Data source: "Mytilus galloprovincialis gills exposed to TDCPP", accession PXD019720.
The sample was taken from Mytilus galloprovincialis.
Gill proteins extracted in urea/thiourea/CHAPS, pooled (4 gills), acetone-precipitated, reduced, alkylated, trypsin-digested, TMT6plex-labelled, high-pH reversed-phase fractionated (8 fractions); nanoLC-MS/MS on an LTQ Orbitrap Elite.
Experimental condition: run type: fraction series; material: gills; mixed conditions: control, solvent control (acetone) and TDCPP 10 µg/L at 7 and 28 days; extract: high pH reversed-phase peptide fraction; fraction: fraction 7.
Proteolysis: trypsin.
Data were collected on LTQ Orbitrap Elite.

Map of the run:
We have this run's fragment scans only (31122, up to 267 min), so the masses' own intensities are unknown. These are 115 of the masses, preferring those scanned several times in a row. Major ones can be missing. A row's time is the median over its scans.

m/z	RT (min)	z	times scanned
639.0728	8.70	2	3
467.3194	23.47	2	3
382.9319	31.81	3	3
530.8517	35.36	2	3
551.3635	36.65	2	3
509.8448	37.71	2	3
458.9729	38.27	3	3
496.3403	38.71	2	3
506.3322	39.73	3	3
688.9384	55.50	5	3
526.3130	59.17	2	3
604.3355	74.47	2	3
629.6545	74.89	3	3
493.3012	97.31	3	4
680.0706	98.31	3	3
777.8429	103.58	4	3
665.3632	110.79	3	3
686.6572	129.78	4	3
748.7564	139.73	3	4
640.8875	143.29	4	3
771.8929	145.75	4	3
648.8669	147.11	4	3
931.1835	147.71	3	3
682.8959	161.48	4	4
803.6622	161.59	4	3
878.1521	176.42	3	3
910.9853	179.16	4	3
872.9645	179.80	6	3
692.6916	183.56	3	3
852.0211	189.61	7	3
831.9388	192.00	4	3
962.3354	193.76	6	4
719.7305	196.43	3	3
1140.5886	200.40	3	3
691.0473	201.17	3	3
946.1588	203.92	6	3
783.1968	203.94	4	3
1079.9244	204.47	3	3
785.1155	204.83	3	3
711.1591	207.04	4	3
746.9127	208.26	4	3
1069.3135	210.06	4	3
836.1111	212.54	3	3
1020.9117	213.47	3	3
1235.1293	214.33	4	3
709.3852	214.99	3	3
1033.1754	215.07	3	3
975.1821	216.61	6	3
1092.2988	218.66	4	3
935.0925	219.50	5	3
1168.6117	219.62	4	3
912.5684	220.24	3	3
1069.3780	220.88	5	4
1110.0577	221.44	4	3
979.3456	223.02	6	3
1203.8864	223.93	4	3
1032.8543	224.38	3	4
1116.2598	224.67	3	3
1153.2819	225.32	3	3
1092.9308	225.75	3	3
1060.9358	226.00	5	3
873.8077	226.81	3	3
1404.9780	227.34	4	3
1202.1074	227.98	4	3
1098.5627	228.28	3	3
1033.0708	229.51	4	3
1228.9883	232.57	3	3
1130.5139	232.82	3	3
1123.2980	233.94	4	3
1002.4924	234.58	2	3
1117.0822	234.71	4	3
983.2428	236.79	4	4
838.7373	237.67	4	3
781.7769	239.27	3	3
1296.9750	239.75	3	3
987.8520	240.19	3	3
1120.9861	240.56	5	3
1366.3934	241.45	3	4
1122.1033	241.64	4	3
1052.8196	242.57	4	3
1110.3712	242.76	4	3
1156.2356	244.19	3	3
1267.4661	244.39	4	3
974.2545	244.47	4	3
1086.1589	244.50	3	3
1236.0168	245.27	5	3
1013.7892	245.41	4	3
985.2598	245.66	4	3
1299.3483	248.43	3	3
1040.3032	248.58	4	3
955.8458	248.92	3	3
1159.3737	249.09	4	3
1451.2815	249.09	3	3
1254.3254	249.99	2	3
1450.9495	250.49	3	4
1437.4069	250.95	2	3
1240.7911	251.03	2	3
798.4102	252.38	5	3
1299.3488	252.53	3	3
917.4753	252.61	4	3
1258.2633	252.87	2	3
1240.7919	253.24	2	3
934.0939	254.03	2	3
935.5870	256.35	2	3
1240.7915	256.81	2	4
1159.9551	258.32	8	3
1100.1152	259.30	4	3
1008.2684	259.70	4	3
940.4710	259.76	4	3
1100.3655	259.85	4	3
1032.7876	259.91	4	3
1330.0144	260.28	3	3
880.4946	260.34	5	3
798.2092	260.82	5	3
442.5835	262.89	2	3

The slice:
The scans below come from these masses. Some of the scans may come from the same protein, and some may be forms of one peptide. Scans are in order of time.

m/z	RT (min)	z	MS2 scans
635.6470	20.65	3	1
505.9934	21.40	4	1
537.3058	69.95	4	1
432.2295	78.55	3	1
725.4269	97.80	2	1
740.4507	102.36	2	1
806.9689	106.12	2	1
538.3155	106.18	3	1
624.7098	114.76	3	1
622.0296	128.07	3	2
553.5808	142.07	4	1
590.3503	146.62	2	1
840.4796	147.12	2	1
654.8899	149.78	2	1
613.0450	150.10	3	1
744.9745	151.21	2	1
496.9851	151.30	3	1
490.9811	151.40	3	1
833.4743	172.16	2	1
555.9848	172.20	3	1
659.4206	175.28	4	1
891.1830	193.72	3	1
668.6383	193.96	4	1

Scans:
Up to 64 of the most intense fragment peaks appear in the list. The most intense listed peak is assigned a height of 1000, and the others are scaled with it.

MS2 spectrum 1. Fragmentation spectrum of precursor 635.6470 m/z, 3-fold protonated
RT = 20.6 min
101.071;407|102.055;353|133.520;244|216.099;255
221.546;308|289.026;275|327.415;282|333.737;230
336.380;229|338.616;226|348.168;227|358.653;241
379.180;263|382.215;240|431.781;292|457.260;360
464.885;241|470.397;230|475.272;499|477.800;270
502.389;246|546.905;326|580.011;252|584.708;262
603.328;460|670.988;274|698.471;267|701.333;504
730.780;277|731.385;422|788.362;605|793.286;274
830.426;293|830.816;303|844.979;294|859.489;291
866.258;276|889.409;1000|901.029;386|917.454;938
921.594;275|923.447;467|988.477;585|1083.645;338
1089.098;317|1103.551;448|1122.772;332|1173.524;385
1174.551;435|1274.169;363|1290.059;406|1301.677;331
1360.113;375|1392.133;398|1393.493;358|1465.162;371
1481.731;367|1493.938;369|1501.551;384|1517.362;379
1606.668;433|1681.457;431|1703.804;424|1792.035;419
Rank 1: [TMT6plex]-ASSQQGEVTSQSSHSR, 0.90
Protein: Brefeldin A-inhibited guanine nucleotide-exchange protein (MGAL_10B021435, A0A8B6C5S9)
Assigned peaks: y6 701.333, y7 +S 788.362, y8 +T 889.409, y9 +V 988.477, y11 +GE 1174.551, b3 +[TMT6plex]-ASS 475.272, b4 +Q 603.328, b5 +Q 731.385, b7 +GE 917.454, b3-H2O 457.260, imm. Q 101.071, imm. E 102.055

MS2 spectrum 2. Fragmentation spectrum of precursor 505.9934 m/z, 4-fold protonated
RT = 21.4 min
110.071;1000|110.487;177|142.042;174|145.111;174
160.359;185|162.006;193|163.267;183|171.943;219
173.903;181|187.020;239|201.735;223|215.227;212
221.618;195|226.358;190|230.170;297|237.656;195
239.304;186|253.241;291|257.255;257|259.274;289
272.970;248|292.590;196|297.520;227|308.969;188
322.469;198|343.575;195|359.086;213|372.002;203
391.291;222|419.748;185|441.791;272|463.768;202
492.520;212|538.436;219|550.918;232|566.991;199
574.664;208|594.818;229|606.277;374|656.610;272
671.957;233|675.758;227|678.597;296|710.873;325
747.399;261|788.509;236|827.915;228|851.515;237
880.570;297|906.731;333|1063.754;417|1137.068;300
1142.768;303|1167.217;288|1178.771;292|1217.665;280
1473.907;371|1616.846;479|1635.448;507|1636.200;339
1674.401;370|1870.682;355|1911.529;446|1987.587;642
Rank 1: [TMT6plex]-C[Carbamidomethyl]TDHC[Carbamidomethyl]TNRPNC[Carbamidomethyl]K[TMT6plex], 0.60
Protein: Metalloendopeptidase (MGAL_10B067281, A0A8B6BG18), if the peptide is right
Assigned peaks: y4 747.399, b3 +[TMT6plex]-C[Carbamidomethyl]TD 606.277, imm. H 110.071, tag ion 230.170

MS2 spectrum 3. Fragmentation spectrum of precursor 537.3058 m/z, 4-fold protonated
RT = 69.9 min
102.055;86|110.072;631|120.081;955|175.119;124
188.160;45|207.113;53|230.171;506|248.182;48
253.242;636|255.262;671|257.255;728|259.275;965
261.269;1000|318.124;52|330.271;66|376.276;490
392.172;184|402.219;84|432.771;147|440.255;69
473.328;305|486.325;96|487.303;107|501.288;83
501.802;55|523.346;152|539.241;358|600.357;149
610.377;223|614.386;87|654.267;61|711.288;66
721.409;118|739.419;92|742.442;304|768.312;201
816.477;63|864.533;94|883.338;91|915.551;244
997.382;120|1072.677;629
Rank 1: K[TMT6plex]QQQHVQSTLESFK[TMT6plex], 0.80 or [TMT6plex]-KQQQHVQSTLESFK[TMT6plex], 0.20
Too few site-determining ions to place the modification firmly.
Protein: SH3 domain-binding glutamic acid-rich protein (MGAL_10B067948, A0A8B6E8T3)
Assigned peaks (top candidate): y1 +K[TMT6plex] 376.276, y2 +F 523.346, y3 +S 610.377, y4 +E 739.419, b2 +K[TMT6plex]Q 486.325, b3 +Q 614.386, b4 +Q 742.442, b5++ +H 440.255, y4-H2O 721.409, a1 330.271, imm. E 102.055, imm. H 110.072, imm. F 120.081, tag ion 230.171

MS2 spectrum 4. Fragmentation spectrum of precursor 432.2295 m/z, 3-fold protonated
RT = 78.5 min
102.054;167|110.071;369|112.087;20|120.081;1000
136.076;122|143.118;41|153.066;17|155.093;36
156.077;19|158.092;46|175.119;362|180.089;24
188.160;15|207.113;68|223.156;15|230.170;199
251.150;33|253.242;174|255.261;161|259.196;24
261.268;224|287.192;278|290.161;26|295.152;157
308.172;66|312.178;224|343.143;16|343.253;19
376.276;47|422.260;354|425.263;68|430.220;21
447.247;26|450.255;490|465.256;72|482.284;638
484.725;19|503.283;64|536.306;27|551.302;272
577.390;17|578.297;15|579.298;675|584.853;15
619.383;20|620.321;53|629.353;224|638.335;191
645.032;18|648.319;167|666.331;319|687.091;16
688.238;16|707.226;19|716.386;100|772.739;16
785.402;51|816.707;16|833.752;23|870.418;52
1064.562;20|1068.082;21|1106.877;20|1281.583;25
Rank 1: [TMT6plex]-GYESFGLHR, 0.99
Protein: Glycoside hydrolase family 13 N-terminal domain-containing protein (MGAL_10B043786, A0A8B6GUK5)
Assigned peaks: y1 +R 175.119, y2 +H 312.178, y3 +L 425.263, y4 +G 482.284, y5 +F 629.353, y6 +S 716.386, b1 +[TMT6plex]-G 287.192, b2 +Y 450.255, b3 +E 579.298, b4 +S 666.331, b6 +FG 870.418, y1-NH3 158.092, y2-NH3 295.152, y4-NH3 465.256, b4-H2O 648.319, a1 259.196, a2 422.260, a3 551.302, a4 638.335, internal LH-CO 223.156, internal LH 251.150, internal GLH 308.172, imm. E 102.054, imm. H 110.071, imm. R-NH3 112.087, imm. F 120.081, imm. Y 136.076, tag ion 230.170

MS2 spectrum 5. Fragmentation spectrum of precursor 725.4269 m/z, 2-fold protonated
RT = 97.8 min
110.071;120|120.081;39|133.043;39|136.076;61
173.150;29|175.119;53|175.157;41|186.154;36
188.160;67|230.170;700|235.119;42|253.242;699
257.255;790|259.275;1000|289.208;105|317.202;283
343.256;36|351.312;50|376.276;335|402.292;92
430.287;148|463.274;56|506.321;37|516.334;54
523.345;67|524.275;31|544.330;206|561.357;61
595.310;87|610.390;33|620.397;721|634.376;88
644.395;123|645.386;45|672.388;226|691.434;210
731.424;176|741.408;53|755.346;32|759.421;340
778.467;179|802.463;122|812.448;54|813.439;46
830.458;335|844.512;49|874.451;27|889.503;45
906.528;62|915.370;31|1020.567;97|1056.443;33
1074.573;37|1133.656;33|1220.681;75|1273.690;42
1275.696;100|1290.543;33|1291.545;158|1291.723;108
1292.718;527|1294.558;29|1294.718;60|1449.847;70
Rank 1: [TMT6plex]-SLNQSAPFK[TMT6plex], 0.99
Protein: Fragile X mental retardation protein (MGAL_10B073588, A0A8B6G7G7)
Assigned peaks: y1 +K[TMT6plex] 376.276, y2 +F 523.345, y3 +P 620.397, y4 +A 691.434, y5 +S 778.467, y6 +Q 906.528, y7 +N 1020.567, y8 +L 1133.656, b1 +[TMT6plex]-S 317.202, b2 +L 430.287, b3 +N 544.330, b4 +Q 672.388, b5 +S 759.421, b6 +A 830.458, b8 +PF 1074.573, y2-NH3 506.321, y6-NH3 889.503, b5-H2O 741.408, b6-H2O 812.448, b6-NH3 813.439, a1 289.208, a2 402.292, a3 516.334, a4 644.395, a5 731.424, a6 802.463, precursor 1449.847, imm. F 120.081, tag ion 230.170

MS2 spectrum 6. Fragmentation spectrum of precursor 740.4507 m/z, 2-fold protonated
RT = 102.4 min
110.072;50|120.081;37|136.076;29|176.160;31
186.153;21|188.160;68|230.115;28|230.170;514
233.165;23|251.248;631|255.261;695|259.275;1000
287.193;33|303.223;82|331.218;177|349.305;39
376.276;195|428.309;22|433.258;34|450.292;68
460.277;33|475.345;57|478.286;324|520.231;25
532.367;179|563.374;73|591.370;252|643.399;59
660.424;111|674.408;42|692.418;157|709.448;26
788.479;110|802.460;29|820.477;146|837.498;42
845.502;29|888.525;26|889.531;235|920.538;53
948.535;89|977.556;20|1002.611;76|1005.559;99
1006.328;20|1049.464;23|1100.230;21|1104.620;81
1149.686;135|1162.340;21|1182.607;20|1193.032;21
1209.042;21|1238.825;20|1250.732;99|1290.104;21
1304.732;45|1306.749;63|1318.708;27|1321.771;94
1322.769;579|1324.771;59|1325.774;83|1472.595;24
Rank 1: [TMT6plex]-TFITQQGVK[TMT6plex], 0.99
Protein: AP-2 complex subunit mu-1 (MGAL_10B056133, A0A8B6FEC1)
Assigned peaks: y1 +K[TMT6plex] 376.276, y2 +V 475.345, y3 +G 532.367, y4 +Q 660.424, y5 +Q 788.479, y6 +T 889.531, y7 +I 1002.611, y8 +F 1149.686, b1 +[TMT6plex]-T 331.218, b2 +F 478.286, b3 +I 591.370, b4 +T 692.418, b5 +Q 820.477, b6 +Q 948.535, b7 +G 1005.559, b8 +V 1104.620, y4-NH3 643.399, b2-H2O 460.277, b4-H2O 674.408, b5-H2O 802.460, a1 303.223, a2 450.292, a3 563.374, a6 920.538, a7 977.556, imm. F 120.081, tag ion 230.170

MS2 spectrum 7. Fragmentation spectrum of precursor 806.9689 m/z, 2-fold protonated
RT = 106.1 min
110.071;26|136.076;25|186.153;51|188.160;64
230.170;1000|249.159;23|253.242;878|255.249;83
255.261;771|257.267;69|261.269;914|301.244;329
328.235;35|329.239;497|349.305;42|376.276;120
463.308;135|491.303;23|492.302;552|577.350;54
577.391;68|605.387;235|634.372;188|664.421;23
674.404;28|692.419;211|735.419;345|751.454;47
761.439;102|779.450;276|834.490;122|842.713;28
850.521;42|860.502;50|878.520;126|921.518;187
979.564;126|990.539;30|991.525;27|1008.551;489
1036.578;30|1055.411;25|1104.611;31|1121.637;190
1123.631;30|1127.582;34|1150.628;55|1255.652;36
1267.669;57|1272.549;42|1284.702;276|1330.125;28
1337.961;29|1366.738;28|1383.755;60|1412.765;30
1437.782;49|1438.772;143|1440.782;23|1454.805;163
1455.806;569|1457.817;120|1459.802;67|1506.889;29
Rank 1: [TMT6plex]-VYISSVTGNSK[TMT6plex], 0.99
Protein: SH3 domain-binding glutamic acid-rich protein (MGAL_10B067948, A0A8B6E8T3)
Assigned peaks: y1 +K[TMT6plex] 376.276, y2 +S 463.308, y3 +N 577.350, y4 +G 634.372, y5 +T 735.419, y6 +V 834.490, y7 +S 921.518, y8 +S 1008.551, y9 +I 1121.637, y10 +Y 1284.702, b1 +[TMT6plex]-V 329.239, b2 +Y 492.302, b3 +I 605.387, b4 +S 692.419, b5 +S 779.450, b6 +V 878.520, b7 +T 979.564, b8 +G 1036.578, b9 +N 1150.628, y8-H2O 990.539, y8-NH3 991.525, y9-NH3 1104.611, y10-NH3 1267.669, b4-H2O 674.404, b5-H2O 761.439, b6-H2O 860.502, a1 301.244, a3 577.391, a4 664.421, a5 751.454, a6 850.521, imm. Y 136.076, tag ion 230.170

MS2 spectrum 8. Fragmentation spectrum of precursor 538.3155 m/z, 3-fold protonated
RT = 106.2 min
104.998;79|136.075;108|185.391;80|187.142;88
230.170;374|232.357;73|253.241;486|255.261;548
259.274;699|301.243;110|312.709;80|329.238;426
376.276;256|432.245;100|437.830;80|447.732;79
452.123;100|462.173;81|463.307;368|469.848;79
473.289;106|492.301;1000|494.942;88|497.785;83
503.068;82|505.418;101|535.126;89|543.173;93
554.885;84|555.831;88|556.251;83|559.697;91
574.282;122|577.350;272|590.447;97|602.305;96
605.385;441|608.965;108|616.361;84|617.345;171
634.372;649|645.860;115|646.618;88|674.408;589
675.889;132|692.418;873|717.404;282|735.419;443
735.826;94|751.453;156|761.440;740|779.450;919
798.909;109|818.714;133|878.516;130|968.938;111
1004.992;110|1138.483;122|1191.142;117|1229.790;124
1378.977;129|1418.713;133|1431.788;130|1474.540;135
Same neutral mass as scan 7, in a different charge state and at about the same time. Recurring here: scan 7's b4, b5, b6, y1, y2, y3, y4 and y5.
Rank 1: [TMT6plex]-VYISSVTGNSK[TMT6plex], 0.99
Protein: SH3 domain-binding glutamic acid-rich protein (MGAL_10B067948, A0A8B6E8T3)
Assigned peaks: y1 +K[TMT6plex] 376.276, y2 +S 463.307, y3 +N 577.350, y4 +G 634.372, y5 +T 735.419, b1 +[TMT6plex]-V 329.238, b2 +Y 492.301, b3 +I 605.385, b4 +S 692.418, b5 +S 779.450, b6 +V 878.516, y4-H2O 616.361, y4-NH3 617.345, y5-H2O 717.404, b4-H2O 674.408, b5-H2O 761.440, a1 301.243, a5 751.453, imm. Y 136.075, tag ion 230.170

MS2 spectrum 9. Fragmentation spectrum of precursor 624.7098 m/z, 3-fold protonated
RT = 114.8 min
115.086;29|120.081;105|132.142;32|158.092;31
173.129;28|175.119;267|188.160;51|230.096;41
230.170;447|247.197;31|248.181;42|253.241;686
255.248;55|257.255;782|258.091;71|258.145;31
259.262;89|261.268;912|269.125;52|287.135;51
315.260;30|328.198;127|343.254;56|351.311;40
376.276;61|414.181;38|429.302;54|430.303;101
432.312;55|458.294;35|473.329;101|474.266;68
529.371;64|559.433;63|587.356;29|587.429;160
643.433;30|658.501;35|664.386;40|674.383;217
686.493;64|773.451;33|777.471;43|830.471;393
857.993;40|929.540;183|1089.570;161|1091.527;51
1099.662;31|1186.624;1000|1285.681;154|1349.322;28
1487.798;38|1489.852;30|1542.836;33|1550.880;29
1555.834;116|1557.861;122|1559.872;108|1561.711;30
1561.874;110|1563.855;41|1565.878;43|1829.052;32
Rank 1: [TMT6plex]-K[TMT6plex]VPC[Carbamidomethyl]VGVSIGIER, 0.99
Protein: histidine--tRNA ligase (MGAL_10B004419, A0A8B6BNN2)
Assigned peaks: y1 +R 175.119, y4 +GIE 474.266, y5 +I 587.356, y6 +S 674.383, y7 +V 773.451, y8 +G 830.471, y9 +V 929.540, y10 +C[Carbamidomethyl] 1089.570, y11 +P 1186.624, y12 +V 1285.681, b1 +[TMT6plex]-K[TMT6plex] 587.429, b2 +V 686.493, b6 1099.662, y1-NH3 158.092, y2-NH3 287.135, a1 559.433, a2 658.501, internal SIG 258.145, internal PC[Carbamidomethyl]VG 414.181, tag ion 230.170

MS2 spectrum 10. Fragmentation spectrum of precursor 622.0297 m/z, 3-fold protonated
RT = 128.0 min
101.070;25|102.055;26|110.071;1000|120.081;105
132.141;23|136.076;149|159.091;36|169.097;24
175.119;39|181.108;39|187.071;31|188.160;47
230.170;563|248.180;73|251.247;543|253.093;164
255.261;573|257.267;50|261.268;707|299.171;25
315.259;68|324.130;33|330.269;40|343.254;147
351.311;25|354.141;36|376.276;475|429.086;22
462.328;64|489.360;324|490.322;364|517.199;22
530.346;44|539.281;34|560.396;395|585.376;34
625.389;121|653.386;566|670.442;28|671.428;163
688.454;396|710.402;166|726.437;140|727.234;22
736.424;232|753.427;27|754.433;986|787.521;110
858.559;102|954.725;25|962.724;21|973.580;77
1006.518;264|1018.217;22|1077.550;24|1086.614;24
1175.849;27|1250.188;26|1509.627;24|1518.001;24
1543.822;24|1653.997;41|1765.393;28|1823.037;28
Rank 1: [TMT6plex]-LFYTHDAVQALK[TMT6plex], 0.99
Protein: MYCBP-associated protein (MGAL_10B006969, A0A8B6BIY8)
Assigned peaks: y1 +K[TMT6plex] 376.276, y2 +L 489.360, y3 +A 560.396, y4 +Q 688.454, y5 +V 787.521, y6 +A 858.559, y7 +D 973.580, b1 +[TMT6plex]-L 343.254, b2 +F 490.322, b3 +Y 653.386, b4 +T 754.433, b6 +HD 1006.518, b7 +A 1077.550, b7++ 539.281, y4-H2O 670.442, y4-NH3 671.428, b4-H2O 736.424, a1 315.259, a2 462.328, a3 625.389, a4 726.437, internal DA 187.071, internal HD 253.093, internal AVQ 299.171, internal HDA 324.130, internal THD 354.141, imm. Q 101.070, imm. H 110.071, imm. F 120.081, imm. Y 136.076, tag ion 230.170

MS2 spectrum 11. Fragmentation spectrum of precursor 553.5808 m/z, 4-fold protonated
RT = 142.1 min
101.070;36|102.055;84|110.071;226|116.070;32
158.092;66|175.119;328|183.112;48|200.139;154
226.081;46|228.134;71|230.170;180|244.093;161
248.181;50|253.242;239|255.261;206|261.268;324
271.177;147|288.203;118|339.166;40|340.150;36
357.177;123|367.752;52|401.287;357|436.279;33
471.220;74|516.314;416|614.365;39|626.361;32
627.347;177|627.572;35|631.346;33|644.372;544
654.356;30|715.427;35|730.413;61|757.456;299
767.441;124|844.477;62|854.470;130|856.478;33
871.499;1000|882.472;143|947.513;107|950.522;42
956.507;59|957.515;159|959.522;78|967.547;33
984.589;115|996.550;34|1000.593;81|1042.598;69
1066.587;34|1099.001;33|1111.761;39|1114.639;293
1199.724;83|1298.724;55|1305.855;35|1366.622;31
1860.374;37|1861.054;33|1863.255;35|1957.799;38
Rank 1: [TMT6plex]-FK[TMT6plex]HENIINIQDILR, 0.99
Protein: Mitogen-activated protein kinase (MGAL_10B053474, A0A8B6BY54)
Assigned peaks: y1 +R 175.119, y2 +L 288.203, y3 +I 401.287, y4 +D 516.314, y5 +Q 644.372, y6 +I 757.456, y7 +N 871.499, y8 +I 984.589, b2++ +[TMT6plex]-FK[TMT6plex] 367.752, b3++ +H 436.279, b4 +E 1000.593, b5 +N 1114.639, b6++ +I 614.365, y1-NH3 158.092, y2-NH3 271.177, y5-H2O 626.361, y5-NH3 627.347, y7-NH3 854.470, internal NI-CO 200.139, internal EN-H2O 226.081, internal NI 228.134, internal EN 244.093, internal ENI-H2O 339.166, internal ENI 357.177, internal NIQD 471.220, imm. Q 101.070, imm. E 102.055, imm. H 110.071, tag ion 230.170

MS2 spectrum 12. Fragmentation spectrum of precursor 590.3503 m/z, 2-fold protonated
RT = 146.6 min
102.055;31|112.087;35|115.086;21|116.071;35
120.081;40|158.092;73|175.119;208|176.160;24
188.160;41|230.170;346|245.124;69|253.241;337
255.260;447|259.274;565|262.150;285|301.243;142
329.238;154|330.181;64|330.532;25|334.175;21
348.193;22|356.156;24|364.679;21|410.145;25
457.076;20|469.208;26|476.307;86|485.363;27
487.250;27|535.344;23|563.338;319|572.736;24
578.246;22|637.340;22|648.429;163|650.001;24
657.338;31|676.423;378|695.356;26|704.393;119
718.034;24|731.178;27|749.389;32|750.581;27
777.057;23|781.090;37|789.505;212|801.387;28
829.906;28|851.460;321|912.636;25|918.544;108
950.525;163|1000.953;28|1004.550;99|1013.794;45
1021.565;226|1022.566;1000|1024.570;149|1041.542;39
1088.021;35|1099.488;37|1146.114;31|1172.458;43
Rank 1: [TMT6plex]-VFSILESR, 0.99
Protein: histidine--tRNA ligase (MGAL_10B004419, A0A8B6BNN2)
Assigned peaks: y1 +R 175.119, y2 +S 262.150, y6 704.393, y7 +F 851.460, b1 +[TMT6plex]-V 329.238, b2 +F 476.307, b3 +S 563.338, b4 +I 676.423, b5 +L 789.505, b6 +E 918.544, y1-NH3 158.092, y2-NH3 245.124, y4-NH3 487.250, a1 301.243, a3 535.344, a4 648.429, internal FSI-H2O 330.181, internal FSI 348.193, imm. E 102.055, imm. R-NH3 112.087, imm. F 120.081, tag ion 230.170

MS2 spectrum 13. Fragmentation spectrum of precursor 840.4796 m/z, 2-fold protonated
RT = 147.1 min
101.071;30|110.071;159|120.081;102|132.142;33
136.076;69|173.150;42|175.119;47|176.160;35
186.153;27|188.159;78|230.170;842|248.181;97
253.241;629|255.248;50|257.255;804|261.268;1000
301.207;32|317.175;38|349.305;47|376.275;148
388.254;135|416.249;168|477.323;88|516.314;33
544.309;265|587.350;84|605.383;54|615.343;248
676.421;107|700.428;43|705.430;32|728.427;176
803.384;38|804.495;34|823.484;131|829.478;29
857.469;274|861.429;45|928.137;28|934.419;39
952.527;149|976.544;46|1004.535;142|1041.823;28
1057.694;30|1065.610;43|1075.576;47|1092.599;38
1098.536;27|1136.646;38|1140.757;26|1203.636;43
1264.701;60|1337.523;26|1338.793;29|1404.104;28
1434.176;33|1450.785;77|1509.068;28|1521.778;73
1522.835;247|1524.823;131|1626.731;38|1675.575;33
Rank 1: [TMT6plex]-WQAIEFAQTK[TMT6plex], 0.99
Protein: Speckle targeted PIP5K1A-regulated poly(A) polymerase (MGAL_10B014408, A0A8B6EVB3)
Assigned peaks: y1 +K[TMT6plex] 376.275, y2 +T 477.323, y3 +Q 605.383, y4 +A 676.421, y5 +F 823.484, y6 +E 952.527, y7 +I 1065.610, y8 +A 1136.646, y9 +Q 1264.701, b1 +[TMT6plex]-W 416.249, b2 +Q 544.309, b3 +A 615.343, b4 +I 728.427, b5 +E 857.469, b6 +F 1004.535, b7 +A 1075.576, b8 +Q 1203.636, a1 388.254, a2 516.314, a3 587.350, a4 700.428, a5 829.478, a6 976.544, imm. Q 101.071, imm. F 120.081, tag ion 230.170

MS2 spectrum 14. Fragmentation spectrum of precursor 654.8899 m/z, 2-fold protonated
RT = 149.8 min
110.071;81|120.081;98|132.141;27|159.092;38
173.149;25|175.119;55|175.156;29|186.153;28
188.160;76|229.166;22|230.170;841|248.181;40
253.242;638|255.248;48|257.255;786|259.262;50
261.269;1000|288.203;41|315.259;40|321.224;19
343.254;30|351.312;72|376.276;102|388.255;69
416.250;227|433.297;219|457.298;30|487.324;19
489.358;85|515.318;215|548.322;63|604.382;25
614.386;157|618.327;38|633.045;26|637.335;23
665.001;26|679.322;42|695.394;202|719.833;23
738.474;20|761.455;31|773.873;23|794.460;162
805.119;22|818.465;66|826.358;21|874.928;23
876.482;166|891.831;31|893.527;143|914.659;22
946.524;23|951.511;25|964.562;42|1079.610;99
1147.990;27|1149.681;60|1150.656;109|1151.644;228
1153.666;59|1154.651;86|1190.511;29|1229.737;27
Rank 1: [TMT6plex]-WVVFDGK[TMT6plex], 0.99
Protein: Arf-GAP with Rho-GAP domain, ANK repeat and PH domain-containing protein 2 (MGAL_10B001429, A0A8B6EBX3)
Assigned peaks: y1 +K[TMT6plex] 376.276, y2 +G 433.297, y3 +D 548.322, y4 +F 695.394, y5 +V 794.460, y6 +V 893.527, b1 +[TMT6plex]-W 416.250, b2 +V 515.318, b3 +V 614.386, b4 +F 761.455, b5 +D 876.482, a1 388.255, a2 487.324, imm. F 120.081, imm. W 159.092, tag ion 230.170

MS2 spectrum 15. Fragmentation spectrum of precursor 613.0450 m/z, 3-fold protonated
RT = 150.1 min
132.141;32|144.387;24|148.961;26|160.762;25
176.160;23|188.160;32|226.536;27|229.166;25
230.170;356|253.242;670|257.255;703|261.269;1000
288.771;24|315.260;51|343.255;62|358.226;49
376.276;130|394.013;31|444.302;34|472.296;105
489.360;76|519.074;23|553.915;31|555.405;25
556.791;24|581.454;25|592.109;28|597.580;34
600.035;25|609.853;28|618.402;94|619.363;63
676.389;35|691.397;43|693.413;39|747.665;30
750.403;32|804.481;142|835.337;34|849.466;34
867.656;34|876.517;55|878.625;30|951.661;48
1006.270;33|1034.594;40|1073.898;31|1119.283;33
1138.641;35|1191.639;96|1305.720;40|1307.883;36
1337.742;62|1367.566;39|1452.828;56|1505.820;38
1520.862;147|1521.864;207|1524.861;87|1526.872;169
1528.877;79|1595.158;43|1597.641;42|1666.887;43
Rank 1: [TMT6plex]-LEFGK[TMT6plex]WEIK[TMT6plex], 0.90
Protein: Glycoside hydrolase family 13 N-terminal domain-containing protein (MGAL_10B043786, A0A8B6GUK5)
Assigned peaks: y1 +K[TMT6plex] 376.276, y2 +I 489.360, y3 +E 618.402, y4 +W 804.481, b1 +[TMT6plex]-L 343.255, b2 +E 472.296, b3 +F 619.363, b4 +G 676.389, a1 315.260, a2 444.302, tag ion 230.170

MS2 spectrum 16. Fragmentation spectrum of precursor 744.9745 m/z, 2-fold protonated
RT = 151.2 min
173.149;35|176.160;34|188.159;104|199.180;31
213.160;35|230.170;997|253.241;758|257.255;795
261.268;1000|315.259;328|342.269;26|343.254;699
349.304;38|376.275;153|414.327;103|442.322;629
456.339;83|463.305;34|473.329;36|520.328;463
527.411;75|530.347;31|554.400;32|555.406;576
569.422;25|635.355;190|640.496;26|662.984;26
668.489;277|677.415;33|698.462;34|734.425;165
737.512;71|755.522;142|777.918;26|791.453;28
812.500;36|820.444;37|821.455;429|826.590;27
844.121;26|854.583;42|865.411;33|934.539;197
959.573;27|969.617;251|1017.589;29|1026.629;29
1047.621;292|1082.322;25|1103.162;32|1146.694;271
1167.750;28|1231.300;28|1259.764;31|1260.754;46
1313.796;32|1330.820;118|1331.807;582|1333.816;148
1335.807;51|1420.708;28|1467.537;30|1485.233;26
Rank 1: [TMT6plex]-LVLISVDGSK[TMT6plex], 0.99
Protein: UspA domain-containing protein (MGAL_10B076324, A0A8B6H6V5)
Assigned peaks: y1 +K[TMT6plex] 376.275, y2 +S 463.305, y3 +G 520.328, y4 +D 635.355, y5 +V 734.425, y6 +S 821.455, y7 +I 934.539, y8 +L 1047.621, y9 +V 1146.694, b1 +[TMT6plex]-L 343.254, b2 +V 442.322, b3 +L 555.406, b4 +I 668.489, b5 +S 755.522, b6 +V 854.583, b7 +D 969.617, b8 +G 1026.629, b5-H2O 737.512, a1 315.259, a2 414.327, a3 527.411, a4 640.496, a6 826.590, internal VL 213.160, tag ion 230.170
Likely also present: [TMT6plex]-ILIENFGPK[TMT6plex] [z=2] - b2 456.339, y2 473.329, y3 530.347, b3 569.422, y4 677.415, b4 698.462, b6 959.573

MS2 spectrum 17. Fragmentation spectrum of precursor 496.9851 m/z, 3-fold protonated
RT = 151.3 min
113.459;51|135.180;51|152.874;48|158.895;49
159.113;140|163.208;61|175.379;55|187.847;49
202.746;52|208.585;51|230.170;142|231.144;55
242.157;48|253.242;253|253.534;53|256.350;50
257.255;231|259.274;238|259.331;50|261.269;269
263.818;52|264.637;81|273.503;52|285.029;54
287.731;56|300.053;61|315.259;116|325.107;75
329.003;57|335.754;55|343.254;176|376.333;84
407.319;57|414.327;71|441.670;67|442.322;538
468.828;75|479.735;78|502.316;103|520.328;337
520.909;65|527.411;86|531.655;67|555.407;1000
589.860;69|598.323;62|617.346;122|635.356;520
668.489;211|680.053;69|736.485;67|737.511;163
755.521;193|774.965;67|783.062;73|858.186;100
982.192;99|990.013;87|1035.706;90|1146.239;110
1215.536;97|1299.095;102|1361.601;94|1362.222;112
Same neutral mass as scan 16, at another charge and at about the same time. Shared peaks include scan 16's b1, b2, b3, b4, b5, y3 and y4.
Rank 1: [TMT6plex]-LVLISVDGSK[TMT6plex], 0.99
Protein: UspA domain-containing protein (MGAL_10B076324, A0A8B6H6V5)
Assigned peaks: y3 +GSK[TMT6plex] 520.328, y4 +D 635.356, b1 +[TMT6plex]-L 343.254, b2 +V 442.322, b3 +L 555.407, b4 +I 668.489, b5 +S 755.521, y3-H2O 502.316, y4-H2O 617.346, b5-H2O 737.511, a1 315.259, a2 414.327, a3 527.411, tag ion 230.170

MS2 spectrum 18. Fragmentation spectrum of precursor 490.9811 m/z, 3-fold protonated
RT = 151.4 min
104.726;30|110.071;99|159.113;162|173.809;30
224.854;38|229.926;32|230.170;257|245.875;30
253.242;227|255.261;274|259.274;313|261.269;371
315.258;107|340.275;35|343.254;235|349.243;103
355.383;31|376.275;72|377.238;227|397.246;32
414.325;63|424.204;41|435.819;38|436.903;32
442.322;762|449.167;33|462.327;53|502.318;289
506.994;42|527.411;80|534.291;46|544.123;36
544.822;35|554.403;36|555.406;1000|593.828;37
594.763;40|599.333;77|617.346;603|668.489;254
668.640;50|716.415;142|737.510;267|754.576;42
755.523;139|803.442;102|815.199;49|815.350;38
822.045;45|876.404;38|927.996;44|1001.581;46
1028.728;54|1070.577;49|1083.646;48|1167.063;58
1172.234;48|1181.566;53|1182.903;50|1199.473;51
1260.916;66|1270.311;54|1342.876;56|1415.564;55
Relative to scan 17, the neutral mass is about 18.01 Da lighter. The peaks in common include that scan's b1, b2, b3, b4 and b5. Moved by the same mass: that scan's y3 to 502.318, y4 to 617.346.
Rank 1: [TMT6plex]-LVLISVDGS[Dehydrated]K[TMT6plex], 0.85
Protein: UspA domain-containing protein (MGAL_10B076324, A0A8B6H6V5)
Assigned peaks: y1 +K[TMT6plex] 376.275, y3 +GS[Dehydrated] 502.318, y4 +D 617.346, y5 +V 716.415, y6 +S 803.442, b1 +[TMT6plex]-L 343.254, b2 +V 442.322, b3 +L 555.406, b4 +I 668.489, b5 +S 755.523, y4-H2O 599.333, b5-H2O 737.510, a1 315.258, a2 414.325, a3 527.411, tag ion 230.170

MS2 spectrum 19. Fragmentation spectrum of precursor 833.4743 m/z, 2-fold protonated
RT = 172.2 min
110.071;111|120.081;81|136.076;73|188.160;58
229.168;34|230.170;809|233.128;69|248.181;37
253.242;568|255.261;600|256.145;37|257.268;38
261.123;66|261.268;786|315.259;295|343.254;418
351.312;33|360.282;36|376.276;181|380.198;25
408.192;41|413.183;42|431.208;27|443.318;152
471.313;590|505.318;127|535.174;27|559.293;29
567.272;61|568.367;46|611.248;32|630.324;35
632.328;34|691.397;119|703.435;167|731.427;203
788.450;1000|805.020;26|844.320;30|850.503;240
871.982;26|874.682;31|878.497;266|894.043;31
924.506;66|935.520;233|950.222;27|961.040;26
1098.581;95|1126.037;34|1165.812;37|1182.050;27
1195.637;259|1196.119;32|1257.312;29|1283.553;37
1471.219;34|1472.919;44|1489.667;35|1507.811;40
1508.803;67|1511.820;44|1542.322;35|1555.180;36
Rank 1: [TMT6plex]-LQPYFPWEK[TMT6plex], 0.99
Protein: Speckle targeted PIP5K1A-regulated poly(A) polymerase (MGAL_10B014408, A0A8B6EVB3)
Assigned peaks: y1 +K[TMT6plex] 376.276, y2 +E 505.318, y3 +W 691.397, y4 +P 788.450, y5 +F 935.520, y6 +Y 1098.581, y7 +P 1195.637, b1 +[TMT6plex]-L 343.254, b2 +Q 471.313, b3 +P 568.367, b4 +Y 731.427, b5 +F 878.497, a1 315.259, a2 443.318, a4 703.435, a5 850.503, internal PY-CO 233.128, internal PY 261.123, internal PYF 408.192, internal PWE 413.183, internal FPW 431.208, imm. F 120.081, imm. Y 136.076, tag ion 230.170

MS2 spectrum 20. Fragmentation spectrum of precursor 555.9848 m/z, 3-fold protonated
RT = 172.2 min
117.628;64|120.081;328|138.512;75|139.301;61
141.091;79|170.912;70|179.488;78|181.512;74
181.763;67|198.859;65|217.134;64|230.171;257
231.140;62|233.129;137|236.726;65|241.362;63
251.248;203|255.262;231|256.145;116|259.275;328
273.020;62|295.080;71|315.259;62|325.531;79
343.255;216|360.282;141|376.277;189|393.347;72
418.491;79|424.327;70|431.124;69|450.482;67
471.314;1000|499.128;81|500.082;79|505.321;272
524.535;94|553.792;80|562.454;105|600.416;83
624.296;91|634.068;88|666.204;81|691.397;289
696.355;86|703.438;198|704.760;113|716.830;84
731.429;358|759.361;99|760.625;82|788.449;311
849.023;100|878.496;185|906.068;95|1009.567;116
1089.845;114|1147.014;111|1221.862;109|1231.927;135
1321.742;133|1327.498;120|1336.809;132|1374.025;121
Same neutral mass as scan 19, at another charge and at about the same time. The peaks in common include that scan's b1, b2, b4, b5, y1, y2, y3 and y4.
Rank 1: [TMT6plex]-LQPYFPWEK[TMT6plex], 0.99
Protein: Speckle targeted PIP5K1A-regulated poly(A) polymerase (MGAL_10B014408, A0A8B6EVB3)
Assigned peaks: y1 +K[TMT6plex] 376.277, y2 +E 505.321, y3 +W 691.397, y4 +P 788.449, b1 +[TMT6plex]-L 343.255, b2 +Q 471.314, b4 +PY 731.429, b5 +F 878.496, a1 315.259, a4 703.438, imm. F 120.081, tag ion 230.171

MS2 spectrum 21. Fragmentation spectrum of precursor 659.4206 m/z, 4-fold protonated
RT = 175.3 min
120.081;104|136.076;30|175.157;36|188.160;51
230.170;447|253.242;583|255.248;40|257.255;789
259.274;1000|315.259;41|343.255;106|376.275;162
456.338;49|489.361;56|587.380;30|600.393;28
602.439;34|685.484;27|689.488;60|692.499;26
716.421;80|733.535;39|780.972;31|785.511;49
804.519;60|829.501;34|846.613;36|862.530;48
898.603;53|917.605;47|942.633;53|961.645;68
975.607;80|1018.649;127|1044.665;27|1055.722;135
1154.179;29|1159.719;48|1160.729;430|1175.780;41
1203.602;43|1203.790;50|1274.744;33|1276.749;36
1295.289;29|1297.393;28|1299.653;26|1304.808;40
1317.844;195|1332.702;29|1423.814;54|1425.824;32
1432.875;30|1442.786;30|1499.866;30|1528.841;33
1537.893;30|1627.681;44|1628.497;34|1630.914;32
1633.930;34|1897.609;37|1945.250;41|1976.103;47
Rank 1: [TMT6plex]-LK[TMT6plex]ELIFQETLDLK[TMT6plex]K[TMT6plex], 0.90
Protein: Mitogen-activated protein kinase (MGAL_10B053474, A0A8B6BY54)
Assigned peaks: y1 +K[TMT6plex] 376.275, y2 +K[TMT6plex] 733.535, y3 +L 846.613, y4 +D 961.645, y6 +TL 1175.780, y7 +E 1304.808, y8 +Q 1432.875, b1 +[TMT6plex]-L 343.255, b4 +K[TMT6plex]EL 942.633, b5 +I 1055.722, b9++ 780.972, a1 315.259, imm. F 120.081, tag ion 230.170

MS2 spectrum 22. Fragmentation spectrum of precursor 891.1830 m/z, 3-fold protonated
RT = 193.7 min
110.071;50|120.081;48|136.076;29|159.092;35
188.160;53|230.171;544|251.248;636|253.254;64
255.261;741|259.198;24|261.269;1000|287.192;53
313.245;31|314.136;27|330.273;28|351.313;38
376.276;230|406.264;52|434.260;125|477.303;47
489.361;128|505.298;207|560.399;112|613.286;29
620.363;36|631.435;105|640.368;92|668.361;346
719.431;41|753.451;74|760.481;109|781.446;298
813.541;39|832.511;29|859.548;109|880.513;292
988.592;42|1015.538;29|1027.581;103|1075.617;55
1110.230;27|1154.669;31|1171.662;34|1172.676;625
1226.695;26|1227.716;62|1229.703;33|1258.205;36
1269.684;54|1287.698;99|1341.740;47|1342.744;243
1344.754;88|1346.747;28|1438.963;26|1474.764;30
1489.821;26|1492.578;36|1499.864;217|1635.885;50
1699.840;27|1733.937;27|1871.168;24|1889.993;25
Rank 1: [TMT6plex]-GFAYIVFK[TMT6plex]DPSEVEAALK[TMT6plex], 0.99
Protein: Nucleolin (MGAL_10B047439, A0A8B6EPX2)
Assigned peaks: y1 +K[TMT6plex] 376.276, y2 +L 489.361, y3 +A 560.399, y4 +A 631.435, y5 +E 760.481, y6 +V 859.548, y7 +E 988.592, y8 +S 1075.617, y9 +P 1172.676, y10 +D 1287.698, b1 +[TMT6plex]-G 287.192, b2 +F 434.260, b3 +A 505.298, b4 +Y 668.361, b5 +I 781.446, b6 +V 880.513, b7 +F 1027.581, b9 +K[TMT6plex]D 1499.864, y9-H2O 1154.669, y10-H2O 1269.684, a1 259.198, a2 406.264, a3 477.303, a4 640.368, a5 753.451, internal PSE 314.136, internal PSEVEA 613.286, internal FK[TMT6plex]D 620.363, internal VFK[TMT6plex]D 719.431, imm. F 120.081, imm. Y 136.076, tag ion 230.171

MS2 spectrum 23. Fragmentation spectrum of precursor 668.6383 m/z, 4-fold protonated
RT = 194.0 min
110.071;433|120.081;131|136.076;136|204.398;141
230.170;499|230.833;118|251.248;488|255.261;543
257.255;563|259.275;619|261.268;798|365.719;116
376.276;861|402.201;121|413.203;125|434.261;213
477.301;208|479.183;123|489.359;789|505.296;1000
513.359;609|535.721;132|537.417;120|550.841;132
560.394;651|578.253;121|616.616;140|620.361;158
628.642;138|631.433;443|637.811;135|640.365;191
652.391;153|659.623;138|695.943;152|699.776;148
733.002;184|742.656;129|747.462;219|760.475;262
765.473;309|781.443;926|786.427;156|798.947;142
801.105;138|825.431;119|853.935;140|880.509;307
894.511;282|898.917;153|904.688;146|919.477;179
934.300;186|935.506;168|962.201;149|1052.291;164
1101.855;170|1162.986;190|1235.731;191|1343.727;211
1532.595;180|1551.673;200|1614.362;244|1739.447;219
Same neutral mass as scan 22, in a different charge state and at about the same time. Shared peaks include that scan's b3, b5, b6, y1, y2, y3, y4 and y5.
Rank 1: [TMT6plex]-GFAYIVFK[TMT6plex]DPSEVEAALK[TMT6plex], 0.99
Protein: Nucleolin (MGAL_10B047439, A0A8B6EPX2)
Assigned peaks: y1 +K[TMT6plex] 376.276, y2 +L 489.359, y3 +A 560.394, y4 +A 631.433, y5 +E 760.475, b2 +[TMT6plex]-GF 434.261, b3 +A 505.296, b5 +YI 781.443, b6 +V 880.509, a3 477.301, internal PSEV 413.203, internal FK[TMT6plex]D 620.361, imm. F 120.081, imm. Y 136.076, tag ion 230.170

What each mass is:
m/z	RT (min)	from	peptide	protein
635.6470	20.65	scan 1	[TMT6plex]-ASSQQGEVTSQSSHSR	Brefeldin A-inhibited guanine nucleotide-exchange protein (A0A8B6C5S9)
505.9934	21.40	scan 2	[TMT6plex]-C[Carbamidomethyl]TDHC[Carbamidomethyl]TNRPNC[Carbamidomethyl]K[TMT6plex] (uncertain)	Metalloendopeptidase (A0A8B6BG18), if the peptide is right
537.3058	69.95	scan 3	K[TMT6plex]QQQHVQSTLESFK[TMT6plex] (site uncertain)	SH3 domain-binding glutamic acid-rich protein (A0A8B6E8T3)
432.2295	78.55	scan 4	[TMT6plex]-GYESFGLHR	Glycoside hydrolase family 13 N-terminal domain-containing protein (A0A8B6GUK5)
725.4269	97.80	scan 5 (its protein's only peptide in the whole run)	[TMT6plex]-SLNQSAPFK[TMT6plex]	Fragile X mental retardation protein (A0A8B6G7G7) (rests on one peptide)
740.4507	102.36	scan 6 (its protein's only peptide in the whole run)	[TMT6plex]-TFITQQGVK[TMT6plex]	AP-2 complex subunit mu-1 (A0A8B6FEC1) (rests on one peptide)
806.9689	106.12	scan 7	[TMT6plex]-VYISSVTGNSK[TMT6plex]	SH3 domain-binding glutamic acid-rich protein (A0A8B6E8T3)
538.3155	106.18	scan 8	[TMT6plex]-VYISSVTGNSK[TMT6plex]	SH3 domain-binding glutamic acid-rich protein (A0A8B6E8T3)
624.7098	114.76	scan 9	[TMT6plex]-K[TMT6plex]VPC[Carbamidomethyl]VGVSIGIER	histidine--tRNA ligase (A0A8B6BNN2)
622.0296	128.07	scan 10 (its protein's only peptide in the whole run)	[TMT6plex]-LFYTHDAVQALK[TMT6plex]	MYCBP-associated protein (A0A8B6BIY8) (rests on one peptide)
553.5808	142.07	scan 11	[TMT6plex]-FK[TMT6plex]HENIINIQDILR	Mitogen-activated protein kinase (A0A8B6BY54)
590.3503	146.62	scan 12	[TMT6plex]-VFSILESR	histidine--tRNA ligase (A0A8B6BNN2)
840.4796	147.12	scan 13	[TMT6plex]-WQAIEFAQTK[TMT6plex]	Speckle targeted PIP5K1A-regulated poly(A) polymerase (A0A8B6EVB3)
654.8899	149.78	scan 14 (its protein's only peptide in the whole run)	[TMT6plex]-WVVFDGK[TMT6plex]	Arf-GAP with Rho-GAP domain, ANK repeat and PH domain-containing protein 2 (A0A8B6EBX3) (rests on one peptide)
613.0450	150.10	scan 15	[TMT6plex]-LEFGK[TMT6plex]WEIK[TMT6plex]	Glycoside hydrolase family 13 N-terminal domain-containing protein (A0A8B6GUK5)
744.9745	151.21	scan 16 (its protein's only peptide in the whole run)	[TMT6plex]-LVLISVDGSK[TMT6plex]	UspA domain-containing protein (A0A8B6H6V5) (rests on one peptide)
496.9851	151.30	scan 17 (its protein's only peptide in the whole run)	[TMT6plex]-LVLISVDGSK[TMT6plex]	UspA domain-containing protein (A0A8B6H6V5) (rests on one peptide)
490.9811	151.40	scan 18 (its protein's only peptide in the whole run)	[TMT6plex]-LVLISVDGS[Dehydrated]K[TMT6plex]	UspA domain-containing protein (A0A8B6H6V5) (rests on one peptide)
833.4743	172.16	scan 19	[TMT6plex]-LQPYFPWEK[TMT6plex]	Speckle targeted PIP5K1A-regulated poly(A) polymerase (A0A8B6EVB3)
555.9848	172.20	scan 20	[TMT6plex]-LQPYFPWEK[TMT6plex]	Speckle targeted PIP5K1A-regulated poly(A) polymerase (A0A8B6EVB3)
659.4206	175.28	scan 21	[TMT6plex]-LK[TMT6plex]ELIFQETLDLK[TMT6plex]K[TMT6plex]	Mitogen-activated protein kinase (A0A8B6BY54)
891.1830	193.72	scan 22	[TMT6plex]-GFAYIVFK[TMT6plex]DPSEVEAALK[TMT6plex]	Nucleolin (A0A8B6EPX2)
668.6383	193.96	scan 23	[TMT6plex]-GFAYIVFK[TMT6plex]DPSEVEAALK[TMT6plex]	Nucleolin (A0A8B6EPX2)

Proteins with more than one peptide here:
- Scans 3, 7 and 8: 2 peptides of SH3 domain-binding glutamic acid-rich protein (MGAL_10B067948, A0A8B6E8T3). These scans cover residues 5-15 and 18-31 of its 401 residues.
- Scans 4 and 15: 2 peptides of Glycoside hydrolase family 13 N-terminal domain-containing protein (MGAL_10B043786, A0A8B6GUK5). These scans cover residues 57-65 and 102-110 of its 217 residues.
- Scans 9 and 12: 2 peptides of histidine--tRNA ligase (MGAL_10B004419, A0A8B6BNN2). These scans cover residues 128-148 of its 267 residues.
- Scans 11 and 21: 2 peptides of Mitogen-activated protein kinase (MGAL_10B053474, A0A8B6BY54). These scans cover residues 238-251 and 503-516 of its 522 residues.
- Scans 13, 19 and 20: 2 peptides of Speckle targeted PIP5K1A-regulated poly(A) polymerase (MGAL_10B014408, A0A8B6EVB3). These scans cover residues 135-143 and 707-716 of its 978 residues.